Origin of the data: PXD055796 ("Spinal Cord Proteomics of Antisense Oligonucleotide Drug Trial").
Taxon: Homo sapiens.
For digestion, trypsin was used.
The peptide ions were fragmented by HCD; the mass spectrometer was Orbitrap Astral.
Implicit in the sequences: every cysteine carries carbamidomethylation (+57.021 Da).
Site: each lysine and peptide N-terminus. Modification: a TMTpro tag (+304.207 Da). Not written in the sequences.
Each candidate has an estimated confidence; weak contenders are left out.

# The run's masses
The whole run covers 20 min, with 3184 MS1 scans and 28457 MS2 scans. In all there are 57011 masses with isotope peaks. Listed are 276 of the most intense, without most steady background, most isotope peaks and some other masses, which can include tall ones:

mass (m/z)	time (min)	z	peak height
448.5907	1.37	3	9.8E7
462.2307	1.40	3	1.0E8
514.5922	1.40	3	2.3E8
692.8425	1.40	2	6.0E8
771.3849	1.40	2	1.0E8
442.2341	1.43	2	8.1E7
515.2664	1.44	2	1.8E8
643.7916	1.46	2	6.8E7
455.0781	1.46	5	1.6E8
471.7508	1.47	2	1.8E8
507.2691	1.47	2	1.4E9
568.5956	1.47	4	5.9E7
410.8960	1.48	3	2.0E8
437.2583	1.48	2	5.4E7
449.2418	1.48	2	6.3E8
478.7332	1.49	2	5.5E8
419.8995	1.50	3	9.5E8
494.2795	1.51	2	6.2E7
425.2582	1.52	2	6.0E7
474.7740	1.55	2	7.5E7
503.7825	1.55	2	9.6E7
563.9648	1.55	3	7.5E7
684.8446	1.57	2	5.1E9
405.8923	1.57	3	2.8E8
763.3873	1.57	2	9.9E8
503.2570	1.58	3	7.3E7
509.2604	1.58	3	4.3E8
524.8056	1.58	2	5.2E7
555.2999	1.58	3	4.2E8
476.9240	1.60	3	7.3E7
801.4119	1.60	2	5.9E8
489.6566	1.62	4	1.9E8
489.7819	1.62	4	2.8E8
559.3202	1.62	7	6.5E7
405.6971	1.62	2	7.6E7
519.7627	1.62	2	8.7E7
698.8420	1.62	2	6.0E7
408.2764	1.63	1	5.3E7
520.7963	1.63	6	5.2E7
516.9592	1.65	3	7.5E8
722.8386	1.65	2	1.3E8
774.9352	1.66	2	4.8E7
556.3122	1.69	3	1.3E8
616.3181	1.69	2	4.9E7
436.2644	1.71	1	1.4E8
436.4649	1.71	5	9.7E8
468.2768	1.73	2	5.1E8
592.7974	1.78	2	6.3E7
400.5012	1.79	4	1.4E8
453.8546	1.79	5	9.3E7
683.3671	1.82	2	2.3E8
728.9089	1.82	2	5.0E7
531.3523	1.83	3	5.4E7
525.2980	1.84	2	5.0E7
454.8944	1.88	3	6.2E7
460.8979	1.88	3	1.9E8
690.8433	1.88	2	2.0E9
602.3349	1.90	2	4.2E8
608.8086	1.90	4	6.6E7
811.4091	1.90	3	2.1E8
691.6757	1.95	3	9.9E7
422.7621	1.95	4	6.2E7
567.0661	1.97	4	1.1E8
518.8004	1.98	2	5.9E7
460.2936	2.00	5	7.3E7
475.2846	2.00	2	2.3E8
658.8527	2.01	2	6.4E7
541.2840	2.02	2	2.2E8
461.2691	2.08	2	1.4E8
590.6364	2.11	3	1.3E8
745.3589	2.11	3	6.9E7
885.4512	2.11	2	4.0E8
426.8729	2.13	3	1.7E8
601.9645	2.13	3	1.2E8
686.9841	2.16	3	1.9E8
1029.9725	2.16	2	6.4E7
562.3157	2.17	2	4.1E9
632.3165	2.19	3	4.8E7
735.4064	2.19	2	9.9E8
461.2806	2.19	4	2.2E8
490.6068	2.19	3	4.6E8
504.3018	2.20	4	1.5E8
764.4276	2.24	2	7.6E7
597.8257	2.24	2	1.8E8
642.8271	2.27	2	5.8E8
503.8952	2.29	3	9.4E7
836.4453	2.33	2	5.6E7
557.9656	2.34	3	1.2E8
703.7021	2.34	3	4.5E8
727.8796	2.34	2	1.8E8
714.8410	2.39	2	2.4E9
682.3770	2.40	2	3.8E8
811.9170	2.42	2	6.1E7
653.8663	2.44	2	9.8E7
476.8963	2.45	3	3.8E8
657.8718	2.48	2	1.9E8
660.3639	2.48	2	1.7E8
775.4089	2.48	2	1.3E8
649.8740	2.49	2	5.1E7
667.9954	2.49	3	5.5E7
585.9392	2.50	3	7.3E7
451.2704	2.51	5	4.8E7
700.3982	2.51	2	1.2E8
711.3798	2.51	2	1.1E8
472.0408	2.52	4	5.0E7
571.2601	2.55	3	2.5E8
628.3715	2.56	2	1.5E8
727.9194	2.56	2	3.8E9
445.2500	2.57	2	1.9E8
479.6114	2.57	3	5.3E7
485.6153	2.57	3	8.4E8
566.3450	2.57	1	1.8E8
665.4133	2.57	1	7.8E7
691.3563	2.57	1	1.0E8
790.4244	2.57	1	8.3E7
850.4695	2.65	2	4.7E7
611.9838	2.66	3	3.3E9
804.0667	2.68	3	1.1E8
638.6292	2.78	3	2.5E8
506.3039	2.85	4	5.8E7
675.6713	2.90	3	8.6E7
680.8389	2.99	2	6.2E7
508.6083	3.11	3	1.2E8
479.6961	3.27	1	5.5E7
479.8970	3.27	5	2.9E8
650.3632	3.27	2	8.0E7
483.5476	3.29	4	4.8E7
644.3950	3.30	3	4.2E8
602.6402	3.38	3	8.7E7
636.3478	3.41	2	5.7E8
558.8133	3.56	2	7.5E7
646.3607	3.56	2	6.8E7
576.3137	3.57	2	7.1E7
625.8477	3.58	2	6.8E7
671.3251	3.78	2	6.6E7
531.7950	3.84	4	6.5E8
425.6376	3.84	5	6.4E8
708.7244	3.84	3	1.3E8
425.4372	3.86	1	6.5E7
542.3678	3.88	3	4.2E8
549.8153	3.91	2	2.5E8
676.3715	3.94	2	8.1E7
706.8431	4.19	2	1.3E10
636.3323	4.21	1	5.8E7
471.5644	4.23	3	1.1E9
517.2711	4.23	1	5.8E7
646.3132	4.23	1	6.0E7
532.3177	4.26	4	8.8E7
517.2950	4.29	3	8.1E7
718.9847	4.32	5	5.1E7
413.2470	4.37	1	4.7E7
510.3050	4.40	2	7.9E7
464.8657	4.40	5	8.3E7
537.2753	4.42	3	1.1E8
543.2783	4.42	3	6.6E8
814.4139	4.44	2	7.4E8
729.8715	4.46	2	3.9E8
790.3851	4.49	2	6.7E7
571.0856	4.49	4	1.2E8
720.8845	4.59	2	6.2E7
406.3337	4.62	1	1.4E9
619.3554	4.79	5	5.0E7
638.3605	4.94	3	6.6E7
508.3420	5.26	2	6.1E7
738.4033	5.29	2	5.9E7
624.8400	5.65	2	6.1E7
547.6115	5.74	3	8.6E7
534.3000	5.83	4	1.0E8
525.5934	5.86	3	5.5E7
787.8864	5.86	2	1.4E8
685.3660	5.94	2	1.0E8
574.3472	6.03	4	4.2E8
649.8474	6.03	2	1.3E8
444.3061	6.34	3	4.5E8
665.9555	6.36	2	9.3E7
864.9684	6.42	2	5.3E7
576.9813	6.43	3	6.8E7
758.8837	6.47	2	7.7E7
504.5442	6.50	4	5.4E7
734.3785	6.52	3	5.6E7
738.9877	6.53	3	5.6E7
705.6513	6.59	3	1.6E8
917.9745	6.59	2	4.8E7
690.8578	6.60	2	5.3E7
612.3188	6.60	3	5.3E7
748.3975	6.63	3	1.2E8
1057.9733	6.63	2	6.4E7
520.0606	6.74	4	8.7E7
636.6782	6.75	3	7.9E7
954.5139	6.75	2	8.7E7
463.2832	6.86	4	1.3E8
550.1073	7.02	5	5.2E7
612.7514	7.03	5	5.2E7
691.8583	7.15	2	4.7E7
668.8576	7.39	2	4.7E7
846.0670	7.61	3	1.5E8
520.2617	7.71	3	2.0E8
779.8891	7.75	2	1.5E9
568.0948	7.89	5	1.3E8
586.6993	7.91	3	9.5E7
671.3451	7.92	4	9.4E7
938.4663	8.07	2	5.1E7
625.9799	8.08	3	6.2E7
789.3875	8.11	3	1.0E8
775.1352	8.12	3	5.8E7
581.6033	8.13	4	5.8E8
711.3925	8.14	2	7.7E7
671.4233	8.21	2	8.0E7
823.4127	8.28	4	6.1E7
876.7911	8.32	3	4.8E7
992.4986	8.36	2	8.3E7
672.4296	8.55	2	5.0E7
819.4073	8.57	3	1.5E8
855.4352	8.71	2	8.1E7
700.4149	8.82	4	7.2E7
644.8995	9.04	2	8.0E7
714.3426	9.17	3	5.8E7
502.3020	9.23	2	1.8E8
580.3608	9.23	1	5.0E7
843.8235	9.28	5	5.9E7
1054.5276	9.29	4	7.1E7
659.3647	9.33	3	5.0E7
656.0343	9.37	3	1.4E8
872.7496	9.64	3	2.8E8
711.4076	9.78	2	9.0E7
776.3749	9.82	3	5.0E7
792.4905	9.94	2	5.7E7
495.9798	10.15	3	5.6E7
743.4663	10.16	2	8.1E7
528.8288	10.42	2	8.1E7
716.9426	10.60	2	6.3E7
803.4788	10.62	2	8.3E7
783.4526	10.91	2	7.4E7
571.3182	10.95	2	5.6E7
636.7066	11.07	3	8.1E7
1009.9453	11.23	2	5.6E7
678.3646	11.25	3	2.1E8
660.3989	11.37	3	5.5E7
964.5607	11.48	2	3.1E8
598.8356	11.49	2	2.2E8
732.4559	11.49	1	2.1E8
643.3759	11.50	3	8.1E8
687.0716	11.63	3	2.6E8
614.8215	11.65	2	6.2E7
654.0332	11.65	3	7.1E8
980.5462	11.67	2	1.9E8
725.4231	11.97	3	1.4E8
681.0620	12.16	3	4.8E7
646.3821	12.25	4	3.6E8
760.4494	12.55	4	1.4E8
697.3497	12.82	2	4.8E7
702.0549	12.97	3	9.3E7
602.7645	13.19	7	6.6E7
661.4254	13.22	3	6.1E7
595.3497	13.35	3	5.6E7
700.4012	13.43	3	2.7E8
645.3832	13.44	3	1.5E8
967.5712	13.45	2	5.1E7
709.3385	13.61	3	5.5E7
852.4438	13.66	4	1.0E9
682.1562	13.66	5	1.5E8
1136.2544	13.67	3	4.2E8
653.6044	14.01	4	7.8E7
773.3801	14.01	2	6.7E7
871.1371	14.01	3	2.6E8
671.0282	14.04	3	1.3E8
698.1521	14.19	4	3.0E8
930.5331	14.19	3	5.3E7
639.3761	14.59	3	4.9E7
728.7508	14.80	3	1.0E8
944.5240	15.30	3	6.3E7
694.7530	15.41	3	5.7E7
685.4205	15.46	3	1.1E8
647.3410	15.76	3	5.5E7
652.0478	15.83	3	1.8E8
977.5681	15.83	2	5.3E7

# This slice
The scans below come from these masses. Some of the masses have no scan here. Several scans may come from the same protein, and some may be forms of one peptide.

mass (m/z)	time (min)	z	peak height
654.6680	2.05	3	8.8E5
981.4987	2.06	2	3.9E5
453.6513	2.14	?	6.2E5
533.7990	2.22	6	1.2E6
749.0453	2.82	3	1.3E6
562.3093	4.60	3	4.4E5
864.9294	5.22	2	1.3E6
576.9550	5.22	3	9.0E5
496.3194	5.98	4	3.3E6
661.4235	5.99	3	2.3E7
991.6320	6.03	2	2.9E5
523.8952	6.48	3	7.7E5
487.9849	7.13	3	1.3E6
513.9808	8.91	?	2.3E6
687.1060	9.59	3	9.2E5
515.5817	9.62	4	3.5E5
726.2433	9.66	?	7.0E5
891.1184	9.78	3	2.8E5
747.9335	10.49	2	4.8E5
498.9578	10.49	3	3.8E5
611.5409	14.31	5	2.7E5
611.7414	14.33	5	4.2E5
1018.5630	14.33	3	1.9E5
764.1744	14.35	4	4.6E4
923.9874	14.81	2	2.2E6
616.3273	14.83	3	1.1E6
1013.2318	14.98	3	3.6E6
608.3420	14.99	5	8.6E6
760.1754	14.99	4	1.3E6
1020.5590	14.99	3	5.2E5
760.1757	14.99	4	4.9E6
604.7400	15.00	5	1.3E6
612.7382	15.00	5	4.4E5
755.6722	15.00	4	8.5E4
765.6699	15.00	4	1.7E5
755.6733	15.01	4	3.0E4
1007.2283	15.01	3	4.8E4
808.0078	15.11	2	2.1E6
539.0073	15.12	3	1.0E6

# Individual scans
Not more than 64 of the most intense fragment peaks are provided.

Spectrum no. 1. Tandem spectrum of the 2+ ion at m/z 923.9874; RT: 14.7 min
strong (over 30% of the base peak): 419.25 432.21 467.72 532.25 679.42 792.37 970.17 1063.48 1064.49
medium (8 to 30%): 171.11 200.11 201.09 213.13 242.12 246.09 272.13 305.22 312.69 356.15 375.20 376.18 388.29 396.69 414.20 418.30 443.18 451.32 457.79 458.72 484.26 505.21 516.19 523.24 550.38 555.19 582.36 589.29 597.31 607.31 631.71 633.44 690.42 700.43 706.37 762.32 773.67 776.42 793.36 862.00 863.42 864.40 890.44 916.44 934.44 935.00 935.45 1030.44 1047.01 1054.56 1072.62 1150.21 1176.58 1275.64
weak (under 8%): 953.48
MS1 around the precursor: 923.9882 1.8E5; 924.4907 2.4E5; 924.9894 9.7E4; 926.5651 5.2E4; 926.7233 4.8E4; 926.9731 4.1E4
Labelled peaks: 419.25 [b1 +N], 792.37 [b4 +EED], 863.42 [b5 +A], 934.44 [b6 +A], 1063.48 [b7 +E], 1176.58 [b8 +L], 1275.64 [b9 +V], 171.11 [y2-H2O], 916.44 [b6-H2O], 305.22 [cleaved tag]
What it could be: {"NEEDAAELVALAQAV": 0.99}
Source protein: Ubiquitin-like modifier-activating enzyme 1 (UBA1, P22314)

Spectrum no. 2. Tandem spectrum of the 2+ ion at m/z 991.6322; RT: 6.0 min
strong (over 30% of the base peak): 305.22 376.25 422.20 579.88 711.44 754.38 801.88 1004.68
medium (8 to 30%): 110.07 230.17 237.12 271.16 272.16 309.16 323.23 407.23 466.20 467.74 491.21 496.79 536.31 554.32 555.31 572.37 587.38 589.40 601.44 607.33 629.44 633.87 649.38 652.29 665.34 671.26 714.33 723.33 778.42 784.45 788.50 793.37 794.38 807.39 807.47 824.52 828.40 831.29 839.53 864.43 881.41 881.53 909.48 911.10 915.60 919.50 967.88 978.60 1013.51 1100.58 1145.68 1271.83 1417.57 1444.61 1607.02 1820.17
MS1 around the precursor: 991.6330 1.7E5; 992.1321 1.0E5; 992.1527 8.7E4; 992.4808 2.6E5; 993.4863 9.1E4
Labelled peaks: 711.44 [y3 +PYK], 824.52 [y4 +I], 881.53 [y5 +G], 978.60 [y6 +P], 1607.02 [y9 +PVK], 376.25 [b1 +A], 572.37 [b3 +PV], 1004.68 [b4 +K], 579.88 [b6++ +PG], 1271.83 [b7 +I], 587.38 [int(KPG)], 305.22 [cleaved tag]
What it could be: {"APVKPGIPYK": 0.99}
Source protein: NAD(P) transhydrogenase, mitochondrial (NNT, Q13423)

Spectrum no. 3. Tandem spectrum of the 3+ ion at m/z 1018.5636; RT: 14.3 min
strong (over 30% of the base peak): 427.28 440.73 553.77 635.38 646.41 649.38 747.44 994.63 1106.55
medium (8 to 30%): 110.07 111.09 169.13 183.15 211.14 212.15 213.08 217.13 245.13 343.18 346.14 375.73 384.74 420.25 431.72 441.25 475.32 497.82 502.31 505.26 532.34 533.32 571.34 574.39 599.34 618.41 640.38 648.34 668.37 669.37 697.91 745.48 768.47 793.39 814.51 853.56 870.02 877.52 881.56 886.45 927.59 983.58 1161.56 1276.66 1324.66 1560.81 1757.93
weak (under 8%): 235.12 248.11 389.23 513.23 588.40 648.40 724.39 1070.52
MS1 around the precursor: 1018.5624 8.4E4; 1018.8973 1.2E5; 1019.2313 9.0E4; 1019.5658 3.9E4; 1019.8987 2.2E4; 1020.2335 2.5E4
Labelled peaks: 668.37 [y3 +GCK], 440.73 [y5++ +PD], 505.26 [y6++ +E], 1106.55 [y7 +P], 553.77 [y7++], 1560.81 [y11], 475.32 [b2 +AV], 574.39 [b3 +V], 768.47 [b5 +HG], 384.74 [b5++], 881.56 [b6 +I], 994.63 [b7 +L], 497.82 [b7++], 571.34 [b8++ +M(ox)], 649.38 [b10++ +GV], 697.91 [b11++ +P], 747.44 [b12++ +V], 431.72 [y5-H2O++], 375.73 [b5-H2O++], 640.38 [b10-H2O++], 853.56 [a6], 183.15 [int(PI-CO)], 211.14 [int(PI)], 213.08 [int(PD)], 217.13 [int(PF-CO)], 245.13 [int(PF)], 441.25 [int(PVPF)], 110.07 [H immonium]
What it could be: {"AVVHGILM(ox)GVPVPFPIPEPDGCK": 0.99}
Source protein: NPC intracellular cholesterol transporter 2 (NPC2, P61916)

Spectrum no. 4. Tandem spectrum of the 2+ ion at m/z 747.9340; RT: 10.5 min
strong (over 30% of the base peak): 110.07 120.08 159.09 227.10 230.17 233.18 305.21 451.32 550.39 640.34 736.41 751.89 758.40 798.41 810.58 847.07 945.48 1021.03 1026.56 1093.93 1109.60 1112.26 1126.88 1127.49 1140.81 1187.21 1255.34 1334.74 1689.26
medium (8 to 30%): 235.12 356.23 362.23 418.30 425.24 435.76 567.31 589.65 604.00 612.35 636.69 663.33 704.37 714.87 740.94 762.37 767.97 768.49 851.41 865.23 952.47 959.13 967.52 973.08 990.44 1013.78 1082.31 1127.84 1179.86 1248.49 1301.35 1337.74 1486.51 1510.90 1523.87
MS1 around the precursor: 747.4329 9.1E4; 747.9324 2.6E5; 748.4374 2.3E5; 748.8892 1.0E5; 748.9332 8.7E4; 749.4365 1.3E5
Labelled peaks: 451.32 [y1 +K], 550.39 [y2 +V], 768.49 [y4 +AF], 362.23 [b1 +G], 640.34 [b3 +FM], 798.41 [b5 +SA], 945.48 [b6 +F], 612.35 [a3], 120.08 [F immonium], 305.21 [cleaved tag]
What it could be: {"GFMSAFVK": 0.80, "other": 0.20}
Source protein: Dihydrolipoyllysine-residue succinyltransferase component of 2-oxoglutarate dehydrogenase complex, mitochondrial (DLST, P36957), if the peptide is right

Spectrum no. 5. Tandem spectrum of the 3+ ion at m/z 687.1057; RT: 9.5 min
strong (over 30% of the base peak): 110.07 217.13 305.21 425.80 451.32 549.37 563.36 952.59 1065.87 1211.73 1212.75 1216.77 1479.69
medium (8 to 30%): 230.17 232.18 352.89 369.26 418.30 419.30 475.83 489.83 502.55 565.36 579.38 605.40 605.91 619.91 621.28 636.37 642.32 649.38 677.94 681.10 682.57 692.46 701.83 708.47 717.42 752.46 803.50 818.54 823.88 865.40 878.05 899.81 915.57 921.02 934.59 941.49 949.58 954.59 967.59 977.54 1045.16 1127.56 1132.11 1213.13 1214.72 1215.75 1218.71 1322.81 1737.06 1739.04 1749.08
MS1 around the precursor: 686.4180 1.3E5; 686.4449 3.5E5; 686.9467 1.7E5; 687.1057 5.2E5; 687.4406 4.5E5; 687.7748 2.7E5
Labelled peaks: 451.32 [y1 +K], 579.38 [y2 +Q], 692.46 [y3 +L], 934.59 [y5 +LE], 1322.81 [y8 +LQF], 369.26 [b1++ +K], 425.80 [b2++ +L], 489.83 [b3++ +Q], 563.36 [b4++ +F], 619.91 [b5++ +L], 803.50 [y4-H2O], 681.10 [precursor-H2O+++], 305.21 [cleaved tag]
What it could be: {"KLQFLELQK": 0.99}
Source protein: RAD50-interacting protein 1 (RINT1, Q6NUQ1)

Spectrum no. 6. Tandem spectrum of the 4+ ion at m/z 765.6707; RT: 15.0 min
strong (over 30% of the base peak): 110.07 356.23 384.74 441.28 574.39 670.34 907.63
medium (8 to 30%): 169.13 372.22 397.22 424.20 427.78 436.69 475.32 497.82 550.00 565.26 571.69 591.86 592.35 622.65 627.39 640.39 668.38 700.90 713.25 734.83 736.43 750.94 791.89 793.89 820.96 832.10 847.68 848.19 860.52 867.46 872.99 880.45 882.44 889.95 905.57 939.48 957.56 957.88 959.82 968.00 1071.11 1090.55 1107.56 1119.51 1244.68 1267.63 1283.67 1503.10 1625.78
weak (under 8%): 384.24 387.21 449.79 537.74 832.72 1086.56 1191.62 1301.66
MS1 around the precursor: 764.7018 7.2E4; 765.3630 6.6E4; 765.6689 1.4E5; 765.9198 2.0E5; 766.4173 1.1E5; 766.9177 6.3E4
Relative to scan 3, this peptide measures about 5.98 Da heavier. Recurring here: scan 3's b2, b3, b5++, b7++ and y3.
Labelled peaks: 668.38 [y3 +GCK], 880.45 [y5 +PD], 791.89 [y11++], 889.95 [y13++ +PV], 939.48 [y14++ +V], 968.00 [y15++ +G], 475.32 [b2 +AV], 574.39 [b3 +V], 356.23 [b4++ +H], 384.74 [b5++ +G], 441.28 [b6++ +I], 497.82 [b7++ +L], 591.86 [b9++ +MG], 957.56 [b16-H2O++], 110.07 [H immonium]
What it could be: {"AVVHGILMGVPVPFPIPEPDGCK and a sodium ion in place of a proton (+21.982 Da), position not fixed by the fragments": 0.90}
Source protein: NPC intracellular cholesterol transporter 2 (NPC2, P61916)

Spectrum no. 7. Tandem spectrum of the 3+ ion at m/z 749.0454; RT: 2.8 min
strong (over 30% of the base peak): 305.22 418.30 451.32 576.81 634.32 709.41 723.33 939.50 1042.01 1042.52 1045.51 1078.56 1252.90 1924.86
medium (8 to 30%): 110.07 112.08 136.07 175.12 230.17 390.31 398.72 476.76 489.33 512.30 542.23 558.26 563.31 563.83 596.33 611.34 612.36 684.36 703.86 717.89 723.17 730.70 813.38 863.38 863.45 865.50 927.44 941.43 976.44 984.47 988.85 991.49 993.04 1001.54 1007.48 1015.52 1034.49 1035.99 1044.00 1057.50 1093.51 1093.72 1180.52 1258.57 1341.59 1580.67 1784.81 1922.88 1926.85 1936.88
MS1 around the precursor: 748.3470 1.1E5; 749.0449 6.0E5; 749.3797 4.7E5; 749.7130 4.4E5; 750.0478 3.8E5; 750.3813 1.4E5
Labelled peaks: 451.32 [y1 +K], 709.41 [y3 +EE], 939.50 [y5 +TE], 576.81 [y7++ +GR], 634.32 [y8++ +D], 813.38 [y11++ +END], 418.30 [b1 +I], 489.33 [b2 +A], 863.45 [b5 +MEN], 1093.51 [b7 +DD], 1078.56 [y6-NH3], 390.31 [a1]
What it could be: {"IAMENDDGRTEEEK": 0.99}
Source protein: Ataxin-2-like protein (ATXN2L, Q8WWM7)

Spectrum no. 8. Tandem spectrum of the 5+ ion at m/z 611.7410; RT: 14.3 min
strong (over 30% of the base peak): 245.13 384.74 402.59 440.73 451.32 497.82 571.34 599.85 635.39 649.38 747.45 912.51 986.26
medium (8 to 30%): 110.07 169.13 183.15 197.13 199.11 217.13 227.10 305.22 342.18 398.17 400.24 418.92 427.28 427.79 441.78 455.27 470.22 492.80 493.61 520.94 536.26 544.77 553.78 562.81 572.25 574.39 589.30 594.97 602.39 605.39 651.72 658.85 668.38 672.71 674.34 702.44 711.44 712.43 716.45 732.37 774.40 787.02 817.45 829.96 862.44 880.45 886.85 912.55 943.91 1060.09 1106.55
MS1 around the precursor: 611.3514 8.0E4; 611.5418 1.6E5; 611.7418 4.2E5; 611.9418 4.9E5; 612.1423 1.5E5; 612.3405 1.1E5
Labelled peaks: 451.32 [y1 +K], 668.38 [y3 +GC], 880.45 [y5 +PD], 440.73 [y5++], 1106.55 [y7 +PE], 553.78 [y7++], 658.85 [y9++ +PI], 732.37 [y10++ +F], 574.39 [b3 +AVV], 711.44 [b4 +H], 384.74 [b5++ +G], 497.82 [b7++ +IL], 571.34 [b8++ +M(ox)], 599.85 [b9++ +G], 649.38 [b10++ +V], 747.45 [b12++ +PV], 862.44 [y5-H2O], 544.77 [y7-H2O++], 169.13 [int(VP-CO)], 197.13 [int(VP)], 199.11 [int(PE-CO)], 217.13 [int(PF-CO)], 227.10 [int(PE)], 245.13 [int(PF)], 342.18 [int(PFP)], 455.27 [int(PFPI)], 110.07 [H immonium], 305.22 [cleaved tag]
What it could be: {"AVVHGILM(ox)GVPVPFPIPEPDGCK at M+1": 0.99}
Source protein: NPC intracellular cholesterol transporter 2 (NPC2, P61916)

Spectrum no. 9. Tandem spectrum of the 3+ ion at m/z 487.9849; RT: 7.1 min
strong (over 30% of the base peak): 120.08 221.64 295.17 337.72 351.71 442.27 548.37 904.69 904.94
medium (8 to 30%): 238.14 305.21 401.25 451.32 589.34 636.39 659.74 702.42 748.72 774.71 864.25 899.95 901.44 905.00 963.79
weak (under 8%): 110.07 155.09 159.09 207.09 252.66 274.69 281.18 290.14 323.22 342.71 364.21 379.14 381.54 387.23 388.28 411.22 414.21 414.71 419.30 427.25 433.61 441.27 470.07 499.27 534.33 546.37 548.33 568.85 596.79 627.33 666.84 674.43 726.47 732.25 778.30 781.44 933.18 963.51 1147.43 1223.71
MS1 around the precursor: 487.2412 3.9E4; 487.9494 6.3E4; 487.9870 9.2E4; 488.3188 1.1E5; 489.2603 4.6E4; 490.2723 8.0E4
Labelled peaks: 451.32 [y1 +K], 548.37 [y2 +P], 274.69 [y2++], 442.27 [b1 +H], 221.64 [b1++], 589.34 [b2 +F], 295.17 [b2++], 702.42 [b3 +L], 351.71 [b3++], 401.25 [b4++ +V], 342.71 [b3-H2O++], 674.43 [a3], 110.07 [H immonium], 120.08 [F immonium], 305.21 [cleaved tag]
What it could be: {"HFLVIPK": 0.90}
Source protein: Adenosine 5'-monophosphoramidase HINT2 (HINT2, Q9BX68) (or a close relative)

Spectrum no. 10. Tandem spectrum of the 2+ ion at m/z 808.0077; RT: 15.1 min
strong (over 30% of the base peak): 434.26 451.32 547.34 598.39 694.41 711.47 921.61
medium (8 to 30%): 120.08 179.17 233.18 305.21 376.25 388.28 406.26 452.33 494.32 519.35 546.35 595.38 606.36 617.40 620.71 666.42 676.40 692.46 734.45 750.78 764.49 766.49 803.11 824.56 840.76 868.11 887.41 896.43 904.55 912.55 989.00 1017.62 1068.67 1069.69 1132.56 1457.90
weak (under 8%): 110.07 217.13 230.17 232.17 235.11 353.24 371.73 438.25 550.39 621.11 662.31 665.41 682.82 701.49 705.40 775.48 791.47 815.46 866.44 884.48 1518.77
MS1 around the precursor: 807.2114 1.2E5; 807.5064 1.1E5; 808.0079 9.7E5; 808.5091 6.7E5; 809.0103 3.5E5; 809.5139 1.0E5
Labelled peaks: 451.32 [y1 +K], 598.39 [y2 +F], 711.47 [y3 +L], 824.56 [y4 +L], 921.61 [y5 +P], 1068.67 [y6 +F], 434.26 [b1 +E], 547.34 [b2 +L], 694.41 [b3 +F], 791.47 [b4 +P], 904.55 [b5 +L], 1017.62 [b6 +L], 676.40 [b3-H2O], 406.26 [a1], 519.35 [a2], 666.42 [a3], 120.08 [F immonium], 305.21 [cleaved tag]
What it could be: {"ELFPLLFK": 0.99}
Source protein: Leucine-rich repeat-containing protein 14 (LRRC14, Q15048)

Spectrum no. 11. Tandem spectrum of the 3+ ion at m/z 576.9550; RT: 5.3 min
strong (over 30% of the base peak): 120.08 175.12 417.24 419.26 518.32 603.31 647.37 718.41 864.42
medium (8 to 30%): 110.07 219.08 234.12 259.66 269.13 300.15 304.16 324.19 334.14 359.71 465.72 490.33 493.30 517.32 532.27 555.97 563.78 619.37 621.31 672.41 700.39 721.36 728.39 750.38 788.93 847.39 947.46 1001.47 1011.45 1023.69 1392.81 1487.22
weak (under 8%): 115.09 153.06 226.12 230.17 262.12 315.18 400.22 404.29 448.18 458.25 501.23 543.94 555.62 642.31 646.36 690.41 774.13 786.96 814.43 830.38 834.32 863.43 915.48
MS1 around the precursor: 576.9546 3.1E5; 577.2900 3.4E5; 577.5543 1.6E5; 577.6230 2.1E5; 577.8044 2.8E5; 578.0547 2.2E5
Labelled peaks: 175.12 [y1 +R], 304.16 [y2 +E], 417.24 [y3 +I], 532.27 [y4 +D], 603.31 [y5 +A], 750.38 [y6 +F], 864.42 [y7 +N], 1011.45 [y8 +M(ox)], 419.26 [b1 +N], 518.32 [b2 +V], 647.37 [b3 +E], 718.41 [b4 +A], 400.22 [y3-NH3], 847.39 [y7-NH3], 947.46 [y8-CH4SO], 700.39 [b4-H2O], 490.33 [a2], 619.37 [a3], 690.41 [a4], 555.62 [precursor-CH4SO+++], 219.08 [int(AM(ox))], 234.12 [int(NF-CO)], 262.12 [int(NF)], 300.15 [int(VEA)], 334.14 [int(FAD)], 448.18 [int(NFAD)], 120.08 [F immonium]
What it could be: {"NVEAM(ox)NFADIER": 0.99}
Source protein: Dihydrolipoyllysine-residue succinyltransferase component of 2-oxoglutarate dehydrogenase complex, mitochondrial (DLST, P36957)

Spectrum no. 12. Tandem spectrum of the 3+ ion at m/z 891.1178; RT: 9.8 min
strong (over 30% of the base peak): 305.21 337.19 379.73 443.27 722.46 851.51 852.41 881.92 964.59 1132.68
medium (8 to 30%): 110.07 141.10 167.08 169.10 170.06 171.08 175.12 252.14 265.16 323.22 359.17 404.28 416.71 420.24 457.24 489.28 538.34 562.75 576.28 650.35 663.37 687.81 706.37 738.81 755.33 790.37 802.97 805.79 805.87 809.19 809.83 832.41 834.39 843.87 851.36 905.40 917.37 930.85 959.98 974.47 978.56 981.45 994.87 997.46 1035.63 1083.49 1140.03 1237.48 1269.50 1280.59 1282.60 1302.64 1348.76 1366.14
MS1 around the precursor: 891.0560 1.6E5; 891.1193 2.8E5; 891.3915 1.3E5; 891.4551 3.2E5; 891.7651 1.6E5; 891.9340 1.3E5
Labelled peaks: 175.12 [y1 +R], 538.34 [y4 +HLL], 722.46 [y6 +AI], 851.51 [y7 +E], 964.59 [y8 +I], 1035.63 [y9 +A], 1132.68 [y10 +P], 1348.76 [y12 +ES], 420.24 [b1 +D], 832.41 [b5-NH3], 416.71 [b5-NH3++], 110.07 [H immonium], 305.21 [cleaved tag]
What it could be: {"DERGSAADSEESPAIEAIHLLR at M+1": 0.85, "other": 0.15}
Source protein: Delta-aminolevulinic acid dehydratase (ALAD, P13716)

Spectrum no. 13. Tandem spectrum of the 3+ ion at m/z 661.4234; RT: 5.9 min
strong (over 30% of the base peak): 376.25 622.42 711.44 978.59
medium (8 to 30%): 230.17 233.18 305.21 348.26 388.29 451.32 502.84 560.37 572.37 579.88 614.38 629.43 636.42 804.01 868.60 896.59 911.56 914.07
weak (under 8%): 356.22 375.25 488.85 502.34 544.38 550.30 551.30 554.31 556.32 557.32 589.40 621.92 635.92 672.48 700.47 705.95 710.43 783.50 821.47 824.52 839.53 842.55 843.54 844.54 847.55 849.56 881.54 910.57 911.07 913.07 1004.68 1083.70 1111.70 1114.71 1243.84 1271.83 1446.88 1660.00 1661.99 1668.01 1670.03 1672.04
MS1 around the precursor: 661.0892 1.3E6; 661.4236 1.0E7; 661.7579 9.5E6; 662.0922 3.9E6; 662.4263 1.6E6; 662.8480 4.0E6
The same neutral mass as scan 2, at another charge and at about the same time. The peaks in common include scan 2's b3, b4, b6++, b7, y3, y4, y5 and y6.
Labelled peaks: 451.32 [y1 +K], 614.38 [y2 +Y], 711.44 [y3 +P], 356.22 [y3++], 824.52 [y4 +I], 881.54 [y5 +G], 978.59 [y6 +P], 705.95 [y7++ +K], 804.01 [y9++ +PV], 376.25 [b1 +A], 572.37 [b3 +PV], 1004.68 [b4 +K], 502.84 [b4++], 579.88 [b6++ +PG], 1271.83 [b7 +I], 636.42 [b7++], 348.26 [a1], 544.38 [a3], 1243.84 [a7], 629.43 [int(PVK)], 700.47 [int(KPGI)], 783.50 [int(PVKPG)], 896.59 [int(PVKPGI)], 305.21 [cleaved tag]
What it could be: {"APVKPGIPYK": 0.99}
Source protein: NAD(P) transhydrogenase, mitochondrial (NNT, Q13423)

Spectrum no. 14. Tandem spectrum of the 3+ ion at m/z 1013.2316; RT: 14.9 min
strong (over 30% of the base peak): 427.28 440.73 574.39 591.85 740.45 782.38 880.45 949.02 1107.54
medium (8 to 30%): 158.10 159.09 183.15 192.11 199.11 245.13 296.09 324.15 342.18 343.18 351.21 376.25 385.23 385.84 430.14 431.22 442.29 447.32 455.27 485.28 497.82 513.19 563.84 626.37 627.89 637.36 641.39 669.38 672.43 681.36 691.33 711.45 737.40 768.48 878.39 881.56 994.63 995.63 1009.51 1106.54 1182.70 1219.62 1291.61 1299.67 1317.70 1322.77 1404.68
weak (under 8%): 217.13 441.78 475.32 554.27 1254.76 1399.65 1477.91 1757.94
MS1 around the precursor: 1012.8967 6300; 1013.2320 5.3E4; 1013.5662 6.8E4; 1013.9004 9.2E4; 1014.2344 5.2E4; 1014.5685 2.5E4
Compared with scan 3, this peptide measures about 16.00 Da lighter. The peaks in common include scan 3's b2, b3, b5, b6, b7, b7++, y5++ and y7. Shifted by that mass, divided by the ion's charge: that scan's b10++ to 641.39.
Labelled peaks: 880.45 [y5], 440.73 [y5++], 1009.51 [y6 +E], 1106.54 [y7 +P], 1219.62 [y8 +I], 376.25 [b1 +A], 475.32 [b2 +V], 574.39 [b3 +V], 711.45 [b4 +H], 768.48 [b5 +G], 881.56 [b6 +I], 994.63 [b7 +L], 497.82 [b7++], 1182.70 [b9 +MG], 591.85 [b9++], 641.39 [b10++ +V], 1477.91 [b12 +PV], 1299.67 [y9-NH3], 447.32 [a2], 324.15 [int(PEP)], 342.18 [int(PFP)], 430.14 [int(PDGC)], 455.27 [int(PFPI)], 681.36 [int(PFPIPE)], 1107.54 [y7 iso1]
What it could be: {"AVVHGILMGVPVPFPIPEPDGCK": 0.99}
Source protein: NPC intracellular cholesterol transporter 2 (NPC2, P61916)

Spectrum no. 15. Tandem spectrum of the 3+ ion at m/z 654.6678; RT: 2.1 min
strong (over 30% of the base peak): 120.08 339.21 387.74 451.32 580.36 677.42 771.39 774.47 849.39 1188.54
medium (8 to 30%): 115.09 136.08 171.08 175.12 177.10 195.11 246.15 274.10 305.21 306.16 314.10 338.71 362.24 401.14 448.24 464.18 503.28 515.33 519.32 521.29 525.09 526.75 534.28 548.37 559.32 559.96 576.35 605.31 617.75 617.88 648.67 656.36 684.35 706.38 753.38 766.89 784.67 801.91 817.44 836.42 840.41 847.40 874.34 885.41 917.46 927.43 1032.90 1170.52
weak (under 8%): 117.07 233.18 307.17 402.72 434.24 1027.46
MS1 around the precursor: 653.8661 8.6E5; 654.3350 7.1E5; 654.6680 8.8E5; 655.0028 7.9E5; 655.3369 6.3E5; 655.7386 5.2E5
Labelled peaks: 451.32 [y1 +K], 580.36 [y2 +E], 677.42 [y3 +P], 339.21 [y3++], 774.47 [y4 +P], 387.74 [y4++], 521.29 [b2 +ES], 684.35 [b3 +Y], 771.39 [b4 +S], 1188.54 [b8], 503.28 [b2-H2O], 753.38 [b4-H2O], 840.41 [b5-H2O], 927.43 [b6-H2O], 1170.52 [b8-H2O], 656.36 [a3], 648.67 [precursor-H2O+++], 195.11 [int(PP)], 136.08 [Y immonium], 305.21 [cleaved tag]
What it could be: {"ESYSSSQDPPEK": 0.99}
Source protein: Ubiquitin-like modifier-activating enzyme 1 (UBA1, P22314)

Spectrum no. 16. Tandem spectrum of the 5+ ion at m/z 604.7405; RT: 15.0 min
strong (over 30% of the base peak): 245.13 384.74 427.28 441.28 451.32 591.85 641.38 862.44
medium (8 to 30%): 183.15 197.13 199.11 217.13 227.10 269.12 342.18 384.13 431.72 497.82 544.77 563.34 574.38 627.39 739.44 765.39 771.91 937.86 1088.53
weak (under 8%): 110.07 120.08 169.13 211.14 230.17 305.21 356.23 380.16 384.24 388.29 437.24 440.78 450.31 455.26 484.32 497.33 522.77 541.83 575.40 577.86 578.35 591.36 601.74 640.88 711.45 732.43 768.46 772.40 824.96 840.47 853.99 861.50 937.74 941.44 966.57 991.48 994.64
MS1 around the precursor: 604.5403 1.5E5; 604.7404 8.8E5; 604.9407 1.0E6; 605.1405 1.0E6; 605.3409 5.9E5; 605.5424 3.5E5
Relative to scan 14, this peptide measures about 18.01 Da lighter. Shared peaks include that scan's b3, b4, b5, b7, b7++, b9++ and b10++. Shifted by that mass, divided by the ion's charge: that scan's y5 to 862.44, y5++ to 431.72, y7 to 1088.53.
Labelled peaks: 451.32 [y1 +K], 765.39 [y4 +D(-h2o)GC], 862.44 [y5 +P], 431.72 [y5++], 991.48 [y6 +E], 1088.53 [y7 +P], 544.77 [y7++], 771.91 [y11++], 574.38 [b3 +AVV], 711.45 [b4 +H], 356.23 [b4++], 768.46 [b5 +G], 384.74 [b5++], 441.28 [b6++ +I], 994.64 [b7 +L], 497.82 [b7++], 563.34 [b8++ +M], 591.85 [b9++ +G], 641.38 [b10++ +V], 739.44 [b12++ +PV], 861.50 [b14++ +PF], 966.57 [b16++ +PI], 169.13 [int(VP-CO)], 183.15 [int(PI-CO)], 197.13 [int(VP)], 199.11 [int(PE-CO)], 211.14 [int(PI)], 217.13 [int(PF-CO)], 227.10 [int(PE)], 245.13 [int(PF)], 342.18 [int(PFP)], 437.24 [int(PIPE)], 455.26 [int(PFPI)], 110.07 [H immonium], 120.08 [F immonium], 305.21 [cleaved tag]
What it could be: {"AVVHGILMGVPVPFPIPEPD(-h2o)GCK": 0.85, "other": 0.15}
Source protein: NPC intracellular cholesterol transporter 2 (NPC2, P61916)

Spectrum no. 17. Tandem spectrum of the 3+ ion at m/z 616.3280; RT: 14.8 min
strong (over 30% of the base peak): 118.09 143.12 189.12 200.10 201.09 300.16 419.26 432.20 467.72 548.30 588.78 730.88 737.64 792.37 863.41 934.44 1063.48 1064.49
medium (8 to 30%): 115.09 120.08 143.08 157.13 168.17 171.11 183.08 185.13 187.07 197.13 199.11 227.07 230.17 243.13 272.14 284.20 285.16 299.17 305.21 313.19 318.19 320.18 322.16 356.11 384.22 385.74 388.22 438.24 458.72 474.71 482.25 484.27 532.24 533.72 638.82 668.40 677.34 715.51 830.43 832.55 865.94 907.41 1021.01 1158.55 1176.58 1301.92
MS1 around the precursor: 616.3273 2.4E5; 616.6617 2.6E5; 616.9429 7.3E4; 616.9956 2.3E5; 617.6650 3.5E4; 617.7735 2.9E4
Same neutral mass as scan 1, in a different charge state and at about the same time. Shared peaks include scan 1's b1, b4, b5, b6, b7 and b8.
Labelled peaks: 118.09 [y1 +V], 189.12 [y2 +A], 388.22 [y4 +AQ], 419.26 [b1 +N], 548.30 [b2 +E], 677.34 [b3 +E], 792.37 [b4 +D], 863.41 [b5 +A], 934.44 [b6 +A], 1063.48 [b7 +E], 1176.58 [b8 +L], 171.11 [y2-H2O], 299.17 [y3-H2O], 300.16 [y3-NH3], 484.27 [y5-NH3], 1158.55 [b8-H2O], 284.20 [int(LVA)], 384.22 [int(ALAQ)], 305.21 [cleaved tag], 1064.49 [b7 iso1]
What it could be: {"NEEDAAELVALAQAV": 0.99}
Source protein: Ubiquitin-like modifier-activating enzyme 1 (UBA1, P22314)

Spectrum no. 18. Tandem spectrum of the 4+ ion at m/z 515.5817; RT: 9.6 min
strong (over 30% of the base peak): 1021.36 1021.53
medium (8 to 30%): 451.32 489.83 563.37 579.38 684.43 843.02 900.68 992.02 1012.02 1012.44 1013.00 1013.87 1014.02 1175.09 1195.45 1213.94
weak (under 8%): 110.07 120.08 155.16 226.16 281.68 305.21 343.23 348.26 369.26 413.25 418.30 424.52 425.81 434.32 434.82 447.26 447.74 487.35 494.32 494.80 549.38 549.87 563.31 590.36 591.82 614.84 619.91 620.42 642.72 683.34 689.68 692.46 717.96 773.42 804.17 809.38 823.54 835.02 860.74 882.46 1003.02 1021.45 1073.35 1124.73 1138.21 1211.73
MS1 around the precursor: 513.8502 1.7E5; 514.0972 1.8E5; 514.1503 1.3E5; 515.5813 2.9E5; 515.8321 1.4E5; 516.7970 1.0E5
Same neutral mass as scan 5, at another charge and at about the same time. Shared peaks include scan 5's b1++, b2++, b3++, b4++, b5++, y1, y2 and y3.
Labelled peaks: 451.32 [y1 +K], 226.16 [y1++], 579.38 [y2 +Q], 692.46 [y3 +L], 369.26 [b1++ +K], 425.81 [b2++ +L], 489.83 [b3++ +Q], 563.37 [b4++ +F], 619.91 [b5++ +L], 684.43 [b6++ +E], 281.68 [y2-NH3++], 120.08 [F immonium], 305.21 [cleaved tag]
What it could be: {"KLQFLELQK": 0.99}
Source protein: RAD50-interacting protein 1 (RINT1, Q6NUQ1)

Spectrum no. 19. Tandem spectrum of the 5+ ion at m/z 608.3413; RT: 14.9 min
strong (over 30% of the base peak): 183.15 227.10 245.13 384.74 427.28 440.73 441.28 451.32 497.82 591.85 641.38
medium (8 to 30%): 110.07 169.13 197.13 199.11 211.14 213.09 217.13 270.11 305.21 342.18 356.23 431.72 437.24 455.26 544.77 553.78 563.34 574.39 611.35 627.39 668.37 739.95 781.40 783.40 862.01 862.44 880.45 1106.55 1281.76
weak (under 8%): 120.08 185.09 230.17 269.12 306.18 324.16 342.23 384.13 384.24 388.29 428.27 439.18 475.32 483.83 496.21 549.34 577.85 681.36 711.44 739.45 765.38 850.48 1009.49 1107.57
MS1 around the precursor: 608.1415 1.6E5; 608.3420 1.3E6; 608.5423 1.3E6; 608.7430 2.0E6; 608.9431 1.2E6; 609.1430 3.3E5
Same neutral mass as scan 14, at another charge and at about the same time. Recurring here: that scan's b4, b7++, b9++, b10++, y5, y5++, y6 and y7.
Labelled peaks: 451.32 [y1 +K], 611.35 [y2 +C], 306.18 [y2++], 668.37 [y3 +G], 783.40 [y4 +D], 880.45 [y5 +P], 440.73 [y5++], 1009.49 [y6 +E], 1106.55 [y7 +P], 553.78 [y7++], 475.32 [b2 +AV], 574.39 [b3 +V], 711.44 [b4 +H], 356.23 [b4++], 384.74 [b5++ +G], 441.28 [b6++ +I], 497.82 [b7++ +L], 563.34 [b8++ +M], 591.85 [b9++ +G], 1281.76 [b10 +V], 641.38 [b10++], 739.45 [b12++ +PV], 765.38 [y4-H2O], 862.44 [y5-H2O], 431.72 [y5-H2O++], 544.77 [y7-H2O++], 169.13 [int(VP-CO)], 183.15 [int(PI-CO)], 185.09 [int(PD-CO)], 197.13 [int(VP)], 199.11 [int(PE-CO)], 211.14 [int(PI)], 213.09 [int(PD)], 217.13 [int(PF-CO)], 227.10 [int(PE)], 245.13 [int(PF)], 270.11 [int(PDG)], 324.16 [int(PEP)], 342.18 [int(PFP)], 437.24 [int(PIPE)], 439.18 [int(PEPD)], 455.26 [int(PFPI)], 681.36 [int(PFPIPE)], 110.07 [H immonium], 120.08 [F immonium], 305.21 [cleaved tag]
What it could be: {"AVVHGILMGVPVPFPIPEPDGCK": 0.99}
Source protein: NPC intracellular cholesterol transporter 2 (NPC2, P61916)

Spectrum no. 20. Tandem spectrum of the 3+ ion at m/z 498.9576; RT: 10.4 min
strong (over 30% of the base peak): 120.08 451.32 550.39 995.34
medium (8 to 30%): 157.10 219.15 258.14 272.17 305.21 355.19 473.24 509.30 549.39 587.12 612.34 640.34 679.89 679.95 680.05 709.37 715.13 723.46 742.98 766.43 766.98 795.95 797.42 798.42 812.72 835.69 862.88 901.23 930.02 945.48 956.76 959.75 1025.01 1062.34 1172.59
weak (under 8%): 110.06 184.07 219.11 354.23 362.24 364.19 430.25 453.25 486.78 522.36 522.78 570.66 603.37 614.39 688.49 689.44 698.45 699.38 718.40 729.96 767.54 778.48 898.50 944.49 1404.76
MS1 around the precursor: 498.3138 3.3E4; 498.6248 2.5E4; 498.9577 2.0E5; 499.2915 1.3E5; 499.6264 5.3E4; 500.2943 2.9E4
Labelled peaks: 451.32 [y1 +K], 550.39 [y2 +V], 362.24 [b1 +G], 509.30 [b2 +F], 640.34 [b3 +M], 798.42 [b5 +SA], 945.48 [b6 +F], 709.37 [b4-H2O], 612.34 [a3], 120.08 [F immonium], 305.21 [cleaved tag]
What it could be: {"GFMSAFVK": 0.99}
Source protein: Dihydrolipoyllysine-residue succinyltransferase component of 2-oxoglutarate dehydrogenase complex, mitochondrial (DLST, P36957)

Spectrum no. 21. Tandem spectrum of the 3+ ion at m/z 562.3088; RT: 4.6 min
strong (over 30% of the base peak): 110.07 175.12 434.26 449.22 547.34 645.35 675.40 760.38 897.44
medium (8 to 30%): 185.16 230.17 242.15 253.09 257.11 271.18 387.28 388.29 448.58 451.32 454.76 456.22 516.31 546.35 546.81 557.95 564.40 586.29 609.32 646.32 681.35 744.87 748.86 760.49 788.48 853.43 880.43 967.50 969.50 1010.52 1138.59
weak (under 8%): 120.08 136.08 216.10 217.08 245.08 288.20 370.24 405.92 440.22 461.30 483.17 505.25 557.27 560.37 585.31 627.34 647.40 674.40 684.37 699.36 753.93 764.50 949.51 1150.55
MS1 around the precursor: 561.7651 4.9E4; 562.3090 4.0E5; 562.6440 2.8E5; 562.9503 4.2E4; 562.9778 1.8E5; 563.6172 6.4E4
Labelled peaks: 175.12 [y1 +R], 288.20 [y2 +L], 387.28 [y3 +V], 516.31 [y4 +E], 645.35 [y5 +E], 760.38 [y6 +D], 897.44 [y7 +H], 449.22 [y7++], 1010.52 [y8 +I], 1138.59 [y9 +Q], 434.26 [b1 +E], 547.34 [b2 +L], 675.40 [b3 +Q], 788.48 [b4 +I], 585.31 [b7++ +HDE], 699.36 [b9++ +EV], 271.18 [y2-NH3], 370.24 [y3-NH3], 627.34 [y5-H2O], 440.22 [y7-H2O++], 454.76 [b5-NH3++], 647.40 [a3], 760.49 [a4], 217.08 [int(DE-CO)], 242.15 [int(LQ)], 245.08 [int(DE)], 253.09 [int(HD)], 110.07 [H immonium]
What it could be: {"ELQIHDEEVLR": 0.99}
Source protein: FERM domain-containing protein 8 (FRMD8, Q9BZ67)

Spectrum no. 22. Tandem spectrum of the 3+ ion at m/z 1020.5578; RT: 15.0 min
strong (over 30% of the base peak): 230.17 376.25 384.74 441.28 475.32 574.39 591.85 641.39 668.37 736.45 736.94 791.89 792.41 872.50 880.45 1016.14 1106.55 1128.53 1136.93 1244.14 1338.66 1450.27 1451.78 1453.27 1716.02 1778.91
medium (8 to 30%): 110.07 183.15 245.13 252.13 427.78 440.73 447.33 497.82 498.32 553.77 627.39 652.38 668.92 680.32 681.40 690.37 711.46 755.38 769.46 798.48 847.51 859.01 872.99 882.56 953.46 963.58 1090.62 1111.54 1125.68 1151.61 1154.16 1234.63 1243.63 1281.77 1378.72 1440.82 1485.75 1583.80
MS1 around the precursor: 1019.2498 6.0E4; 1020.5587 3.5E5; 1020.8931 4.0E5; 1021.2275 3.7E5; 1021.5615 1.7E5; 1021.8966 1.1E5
The same neutral mass as scan 6, in a different charge state and at about the same time. Shared peaks include that scan's b3, b5++, b6++, b7++, b9++, y3, y5 and y11++.
Labelled peaks: 668.37 [y3 +GCK], 880.45 [y5 +PD], 440.73 [y5++], 1128.53 [y7 +PE(na)], 1338.66 [y9 +PI], 1485.75 [y10 +F], 791.89 [y11++ +P], 1778.91 [y13 +PV], 1243.63 [y20++], 376.25 [b1 +A], 475.32 [b2 +V], 574.39 [b3 +V], 711.46 [b4 +H], 384.74 [b5++ +G], 441.28 [b6++ +I], 497.82 [b7++ +L], 1125.68 [b8 +M], 591.85 [b9++ +G], 1281.77 [b10 +V], 641.39 [b10++], 1090.62 [b18++], 1234.63 [y20-H2O++], 447.33 [a2], 245.13 [int(PF)], 110.07 [H immonium], 1244.14 [y20++ iso1]
What it could be: {"AVVHGILMGVPVPFPIPEPDGCK plus a sodium ion in place of a proton (+21.982 Da), site not determined": 0.90}
Source protein: NPC intracellular cholesterol transporter 2 (NPC2, P61916)

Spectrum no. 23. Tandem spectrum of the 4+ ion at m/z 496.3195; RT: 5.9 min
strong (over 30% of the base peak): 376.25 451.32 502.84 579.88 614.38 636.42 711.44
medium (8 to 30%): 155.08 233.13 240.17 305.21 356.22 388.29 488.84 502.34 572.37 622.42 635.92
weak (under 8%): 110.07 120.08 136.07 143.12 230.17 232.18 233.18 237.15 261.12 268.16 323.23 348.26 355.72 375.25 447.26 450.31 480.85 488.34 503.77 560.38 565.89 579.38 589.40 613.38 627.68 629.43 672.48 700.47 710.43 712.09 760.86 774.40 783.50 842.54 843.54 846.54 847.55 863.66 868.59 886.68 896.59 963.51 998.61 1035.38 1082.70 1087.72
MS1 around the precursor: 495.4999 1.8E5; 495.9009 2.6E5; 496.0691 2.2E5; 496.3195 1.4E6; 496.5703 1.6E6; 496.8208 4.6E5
The same neutral mass as scan 13, in a different charge state and at about the same time. The peaks in common include scan 13's b3, b4++, b6++, b7++, y1, y2, y3 and y3++.
Labelled peaks: 451.32 [y1 +K], 614.38 [y2 +Y], 711.44 [y3 +P], 356.22 [y3++], 376.25 [b1 +A], 572.37 [b3 +PV], 502.84 [b4++ +K], 579.88 [b6++ +PG], 636.42 [b7++ +I], 348.26 [a1], 155.08 [int(PG)], 233.13 [int(PY-CO)], 261.12 [int(PY)], 268.16 [int(PGI)], 629.43 [int(PVK)], 783.50 [int(PVKPG)], 896.59 [int(PVKPGI)], 136.07 [Y immonium], 305.21 [cleaved tag]
What it could be: {"APVKPGIPYK": 0.99}
Source protein: NAD(P) transhydrogenase, mitochondrial (NNT, Q13423)

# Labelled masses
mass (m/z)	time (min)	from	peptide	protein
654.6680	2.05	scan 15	ESYSSSQDPPEK	UBA1
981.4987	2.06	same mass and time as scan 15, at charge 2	ESYSSSQDPPEK	UBA1
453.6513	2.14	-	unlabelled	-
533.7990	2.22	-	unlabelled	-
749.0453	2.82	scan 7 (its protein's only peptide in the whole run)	IAMENDDGRTEEEK	ATXN2L (rests on one peptide)
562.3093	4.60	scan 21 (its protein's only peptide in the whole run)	ELQIHDEEVLR	FRMD8 (rests on one peptide)
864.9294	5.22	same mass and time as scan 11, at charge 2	NVEAM(ox)NFADIER	DLST
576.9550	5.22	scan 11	NVEAM(ox)NFADIER	DLST
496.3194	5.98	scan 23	APVKPGIPYK	NNT
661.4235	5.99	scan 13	APVKPGIPYK	NNT
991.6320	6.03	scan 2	APVKPGIPYK	NNT
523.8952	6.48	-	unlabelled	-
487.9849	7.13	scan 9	HFLVIPK	HINT2 (or a close relative)
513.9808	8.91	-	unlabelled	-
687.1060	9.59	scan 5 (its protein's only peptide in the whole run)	KLQFLELQK	RINT1 (rests on one peptide)
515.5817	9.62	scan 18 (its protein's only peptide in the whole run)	KLQFLELQK	RINT1 (rests on one peptide)
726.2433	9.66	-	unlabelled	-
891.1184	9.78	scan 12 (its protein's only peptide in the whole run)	DERGSAADSEESPAIEAIHLLR at M+1	ALAD (rests on one peptide)
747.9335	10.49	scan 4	GFMSAFVK (uncertain)	DLST, if the peptide is right
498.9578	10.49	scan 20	GFMSAFVK	DLST
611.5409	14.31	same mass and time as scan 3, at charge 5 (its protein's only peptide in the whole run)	AVVHGILM(ox)GVPVPFPIPEPDGCK	NPC2 (rests on one peptide)
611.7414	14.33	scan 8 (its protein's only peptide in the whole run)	AVVHGILM(ox)GVPVPFPIPEPDGCK at M+1	NPC2 (rests on one peptide)
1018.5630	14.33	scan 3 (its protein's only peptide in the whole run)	AVVHGILM(ox)GVPVPFPIPEPDGCK	NPC2 (rests on one peptide)
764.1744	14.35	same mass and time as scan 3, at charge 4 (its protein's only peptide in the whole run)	AVVHGILM(ox)GVPVPFPIPEPDGCK	NPC2 (rests on one peptide)
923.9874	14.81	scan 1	NEEDAAELVALAQAV	UBA1
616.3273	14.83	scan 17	NEEDAAELVALAQAV	UBA1
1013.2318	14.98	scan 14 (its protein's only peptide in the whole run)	AVVHGILMGVPVPFPIPEPDGCK	NPC2 (rests on one peptide)
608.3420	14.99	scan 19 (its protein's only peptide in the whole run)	AVVHGILMGVPVPFPIPEPDGCK	NPC2 (rests on one peptide)
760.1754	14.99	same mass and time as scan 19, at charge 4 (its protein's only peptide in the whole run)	AVVHGILMGVPVPFPIPEPDGCK	NPC2 (rests on one peptide)
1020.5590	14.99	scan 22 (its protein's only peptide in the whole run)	AVVHGILMGVPVPFPIPEPDGCK + a sodium ion in place of a proton (+21.982 Da) (site open)	NPC2 (rests on one peptide)
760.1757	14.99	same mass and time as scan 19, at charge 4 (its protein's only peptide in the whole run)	AVVHGILMGVPVPFPIPEPDGCK	NPC2 (rests on one peptide)
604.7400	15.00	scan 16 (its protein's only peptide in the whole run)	AVVHGILMGVPVPFPIPEPD(-h2o)GCK	NPC2 (rests on one peptide)
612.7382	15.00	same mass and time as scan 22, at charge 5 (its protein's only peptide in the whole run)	AVVHGILMGVPVPFPIPEPDGCK plus a sodium ion in place of a proton (+21.982 Da), site not determined	NPC2 (rests on one peptide)
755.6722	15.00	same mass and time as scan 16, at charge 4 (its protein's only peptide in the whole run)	AVVHGILMGVPVPFPIPEPD(-h2o)GCK	NPC2 (rests on one peptide)
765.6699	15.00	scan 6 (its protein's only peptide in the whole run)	AVVHGILMGVPVPFPIPEPDGCK plus a sodium ion in place of a proton (+21.982 Da), site not determined	NPC2 (rests on one peptide)
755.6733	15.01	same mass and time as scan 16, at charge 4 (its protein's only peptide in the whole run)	AVVHGILMGVPVPFPIPEPD(-h2o)GCK	NPC2 (rests on one peptide)
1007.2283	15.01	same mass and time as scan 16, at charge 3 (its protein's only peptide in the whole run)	AVVHGILMGVPVPFPIPEPD(-h2o)GCK	NPC2 (rests on one peptide)
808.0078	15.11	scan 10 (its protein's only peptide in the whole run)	ELFPLLFK	LRRC14 (rests on one peptide)
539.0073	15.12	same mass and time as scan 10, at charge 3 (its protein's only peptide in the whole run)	ELFPLLFK	LRRC14 (rests on one peptide)

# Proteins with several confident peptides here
- Scans 1, 15 and 17: 2 peptides of Ubiquitin-like modifier-activating enzyme 1 (UBA1, P22314). These scans cover residues 351-365 and 616-627 of its 1058 residues.
- Scans 11 and 20: 2 peptides of Dihydrolipoyllysine-residue succinyltransferase component of 2-oxoglutarate dehydrogenase complex, mitochondrial (DLST, P36957). These scans cover residues 279-286 and 334-345 of its 453 residues. Scan 4 may belong here too.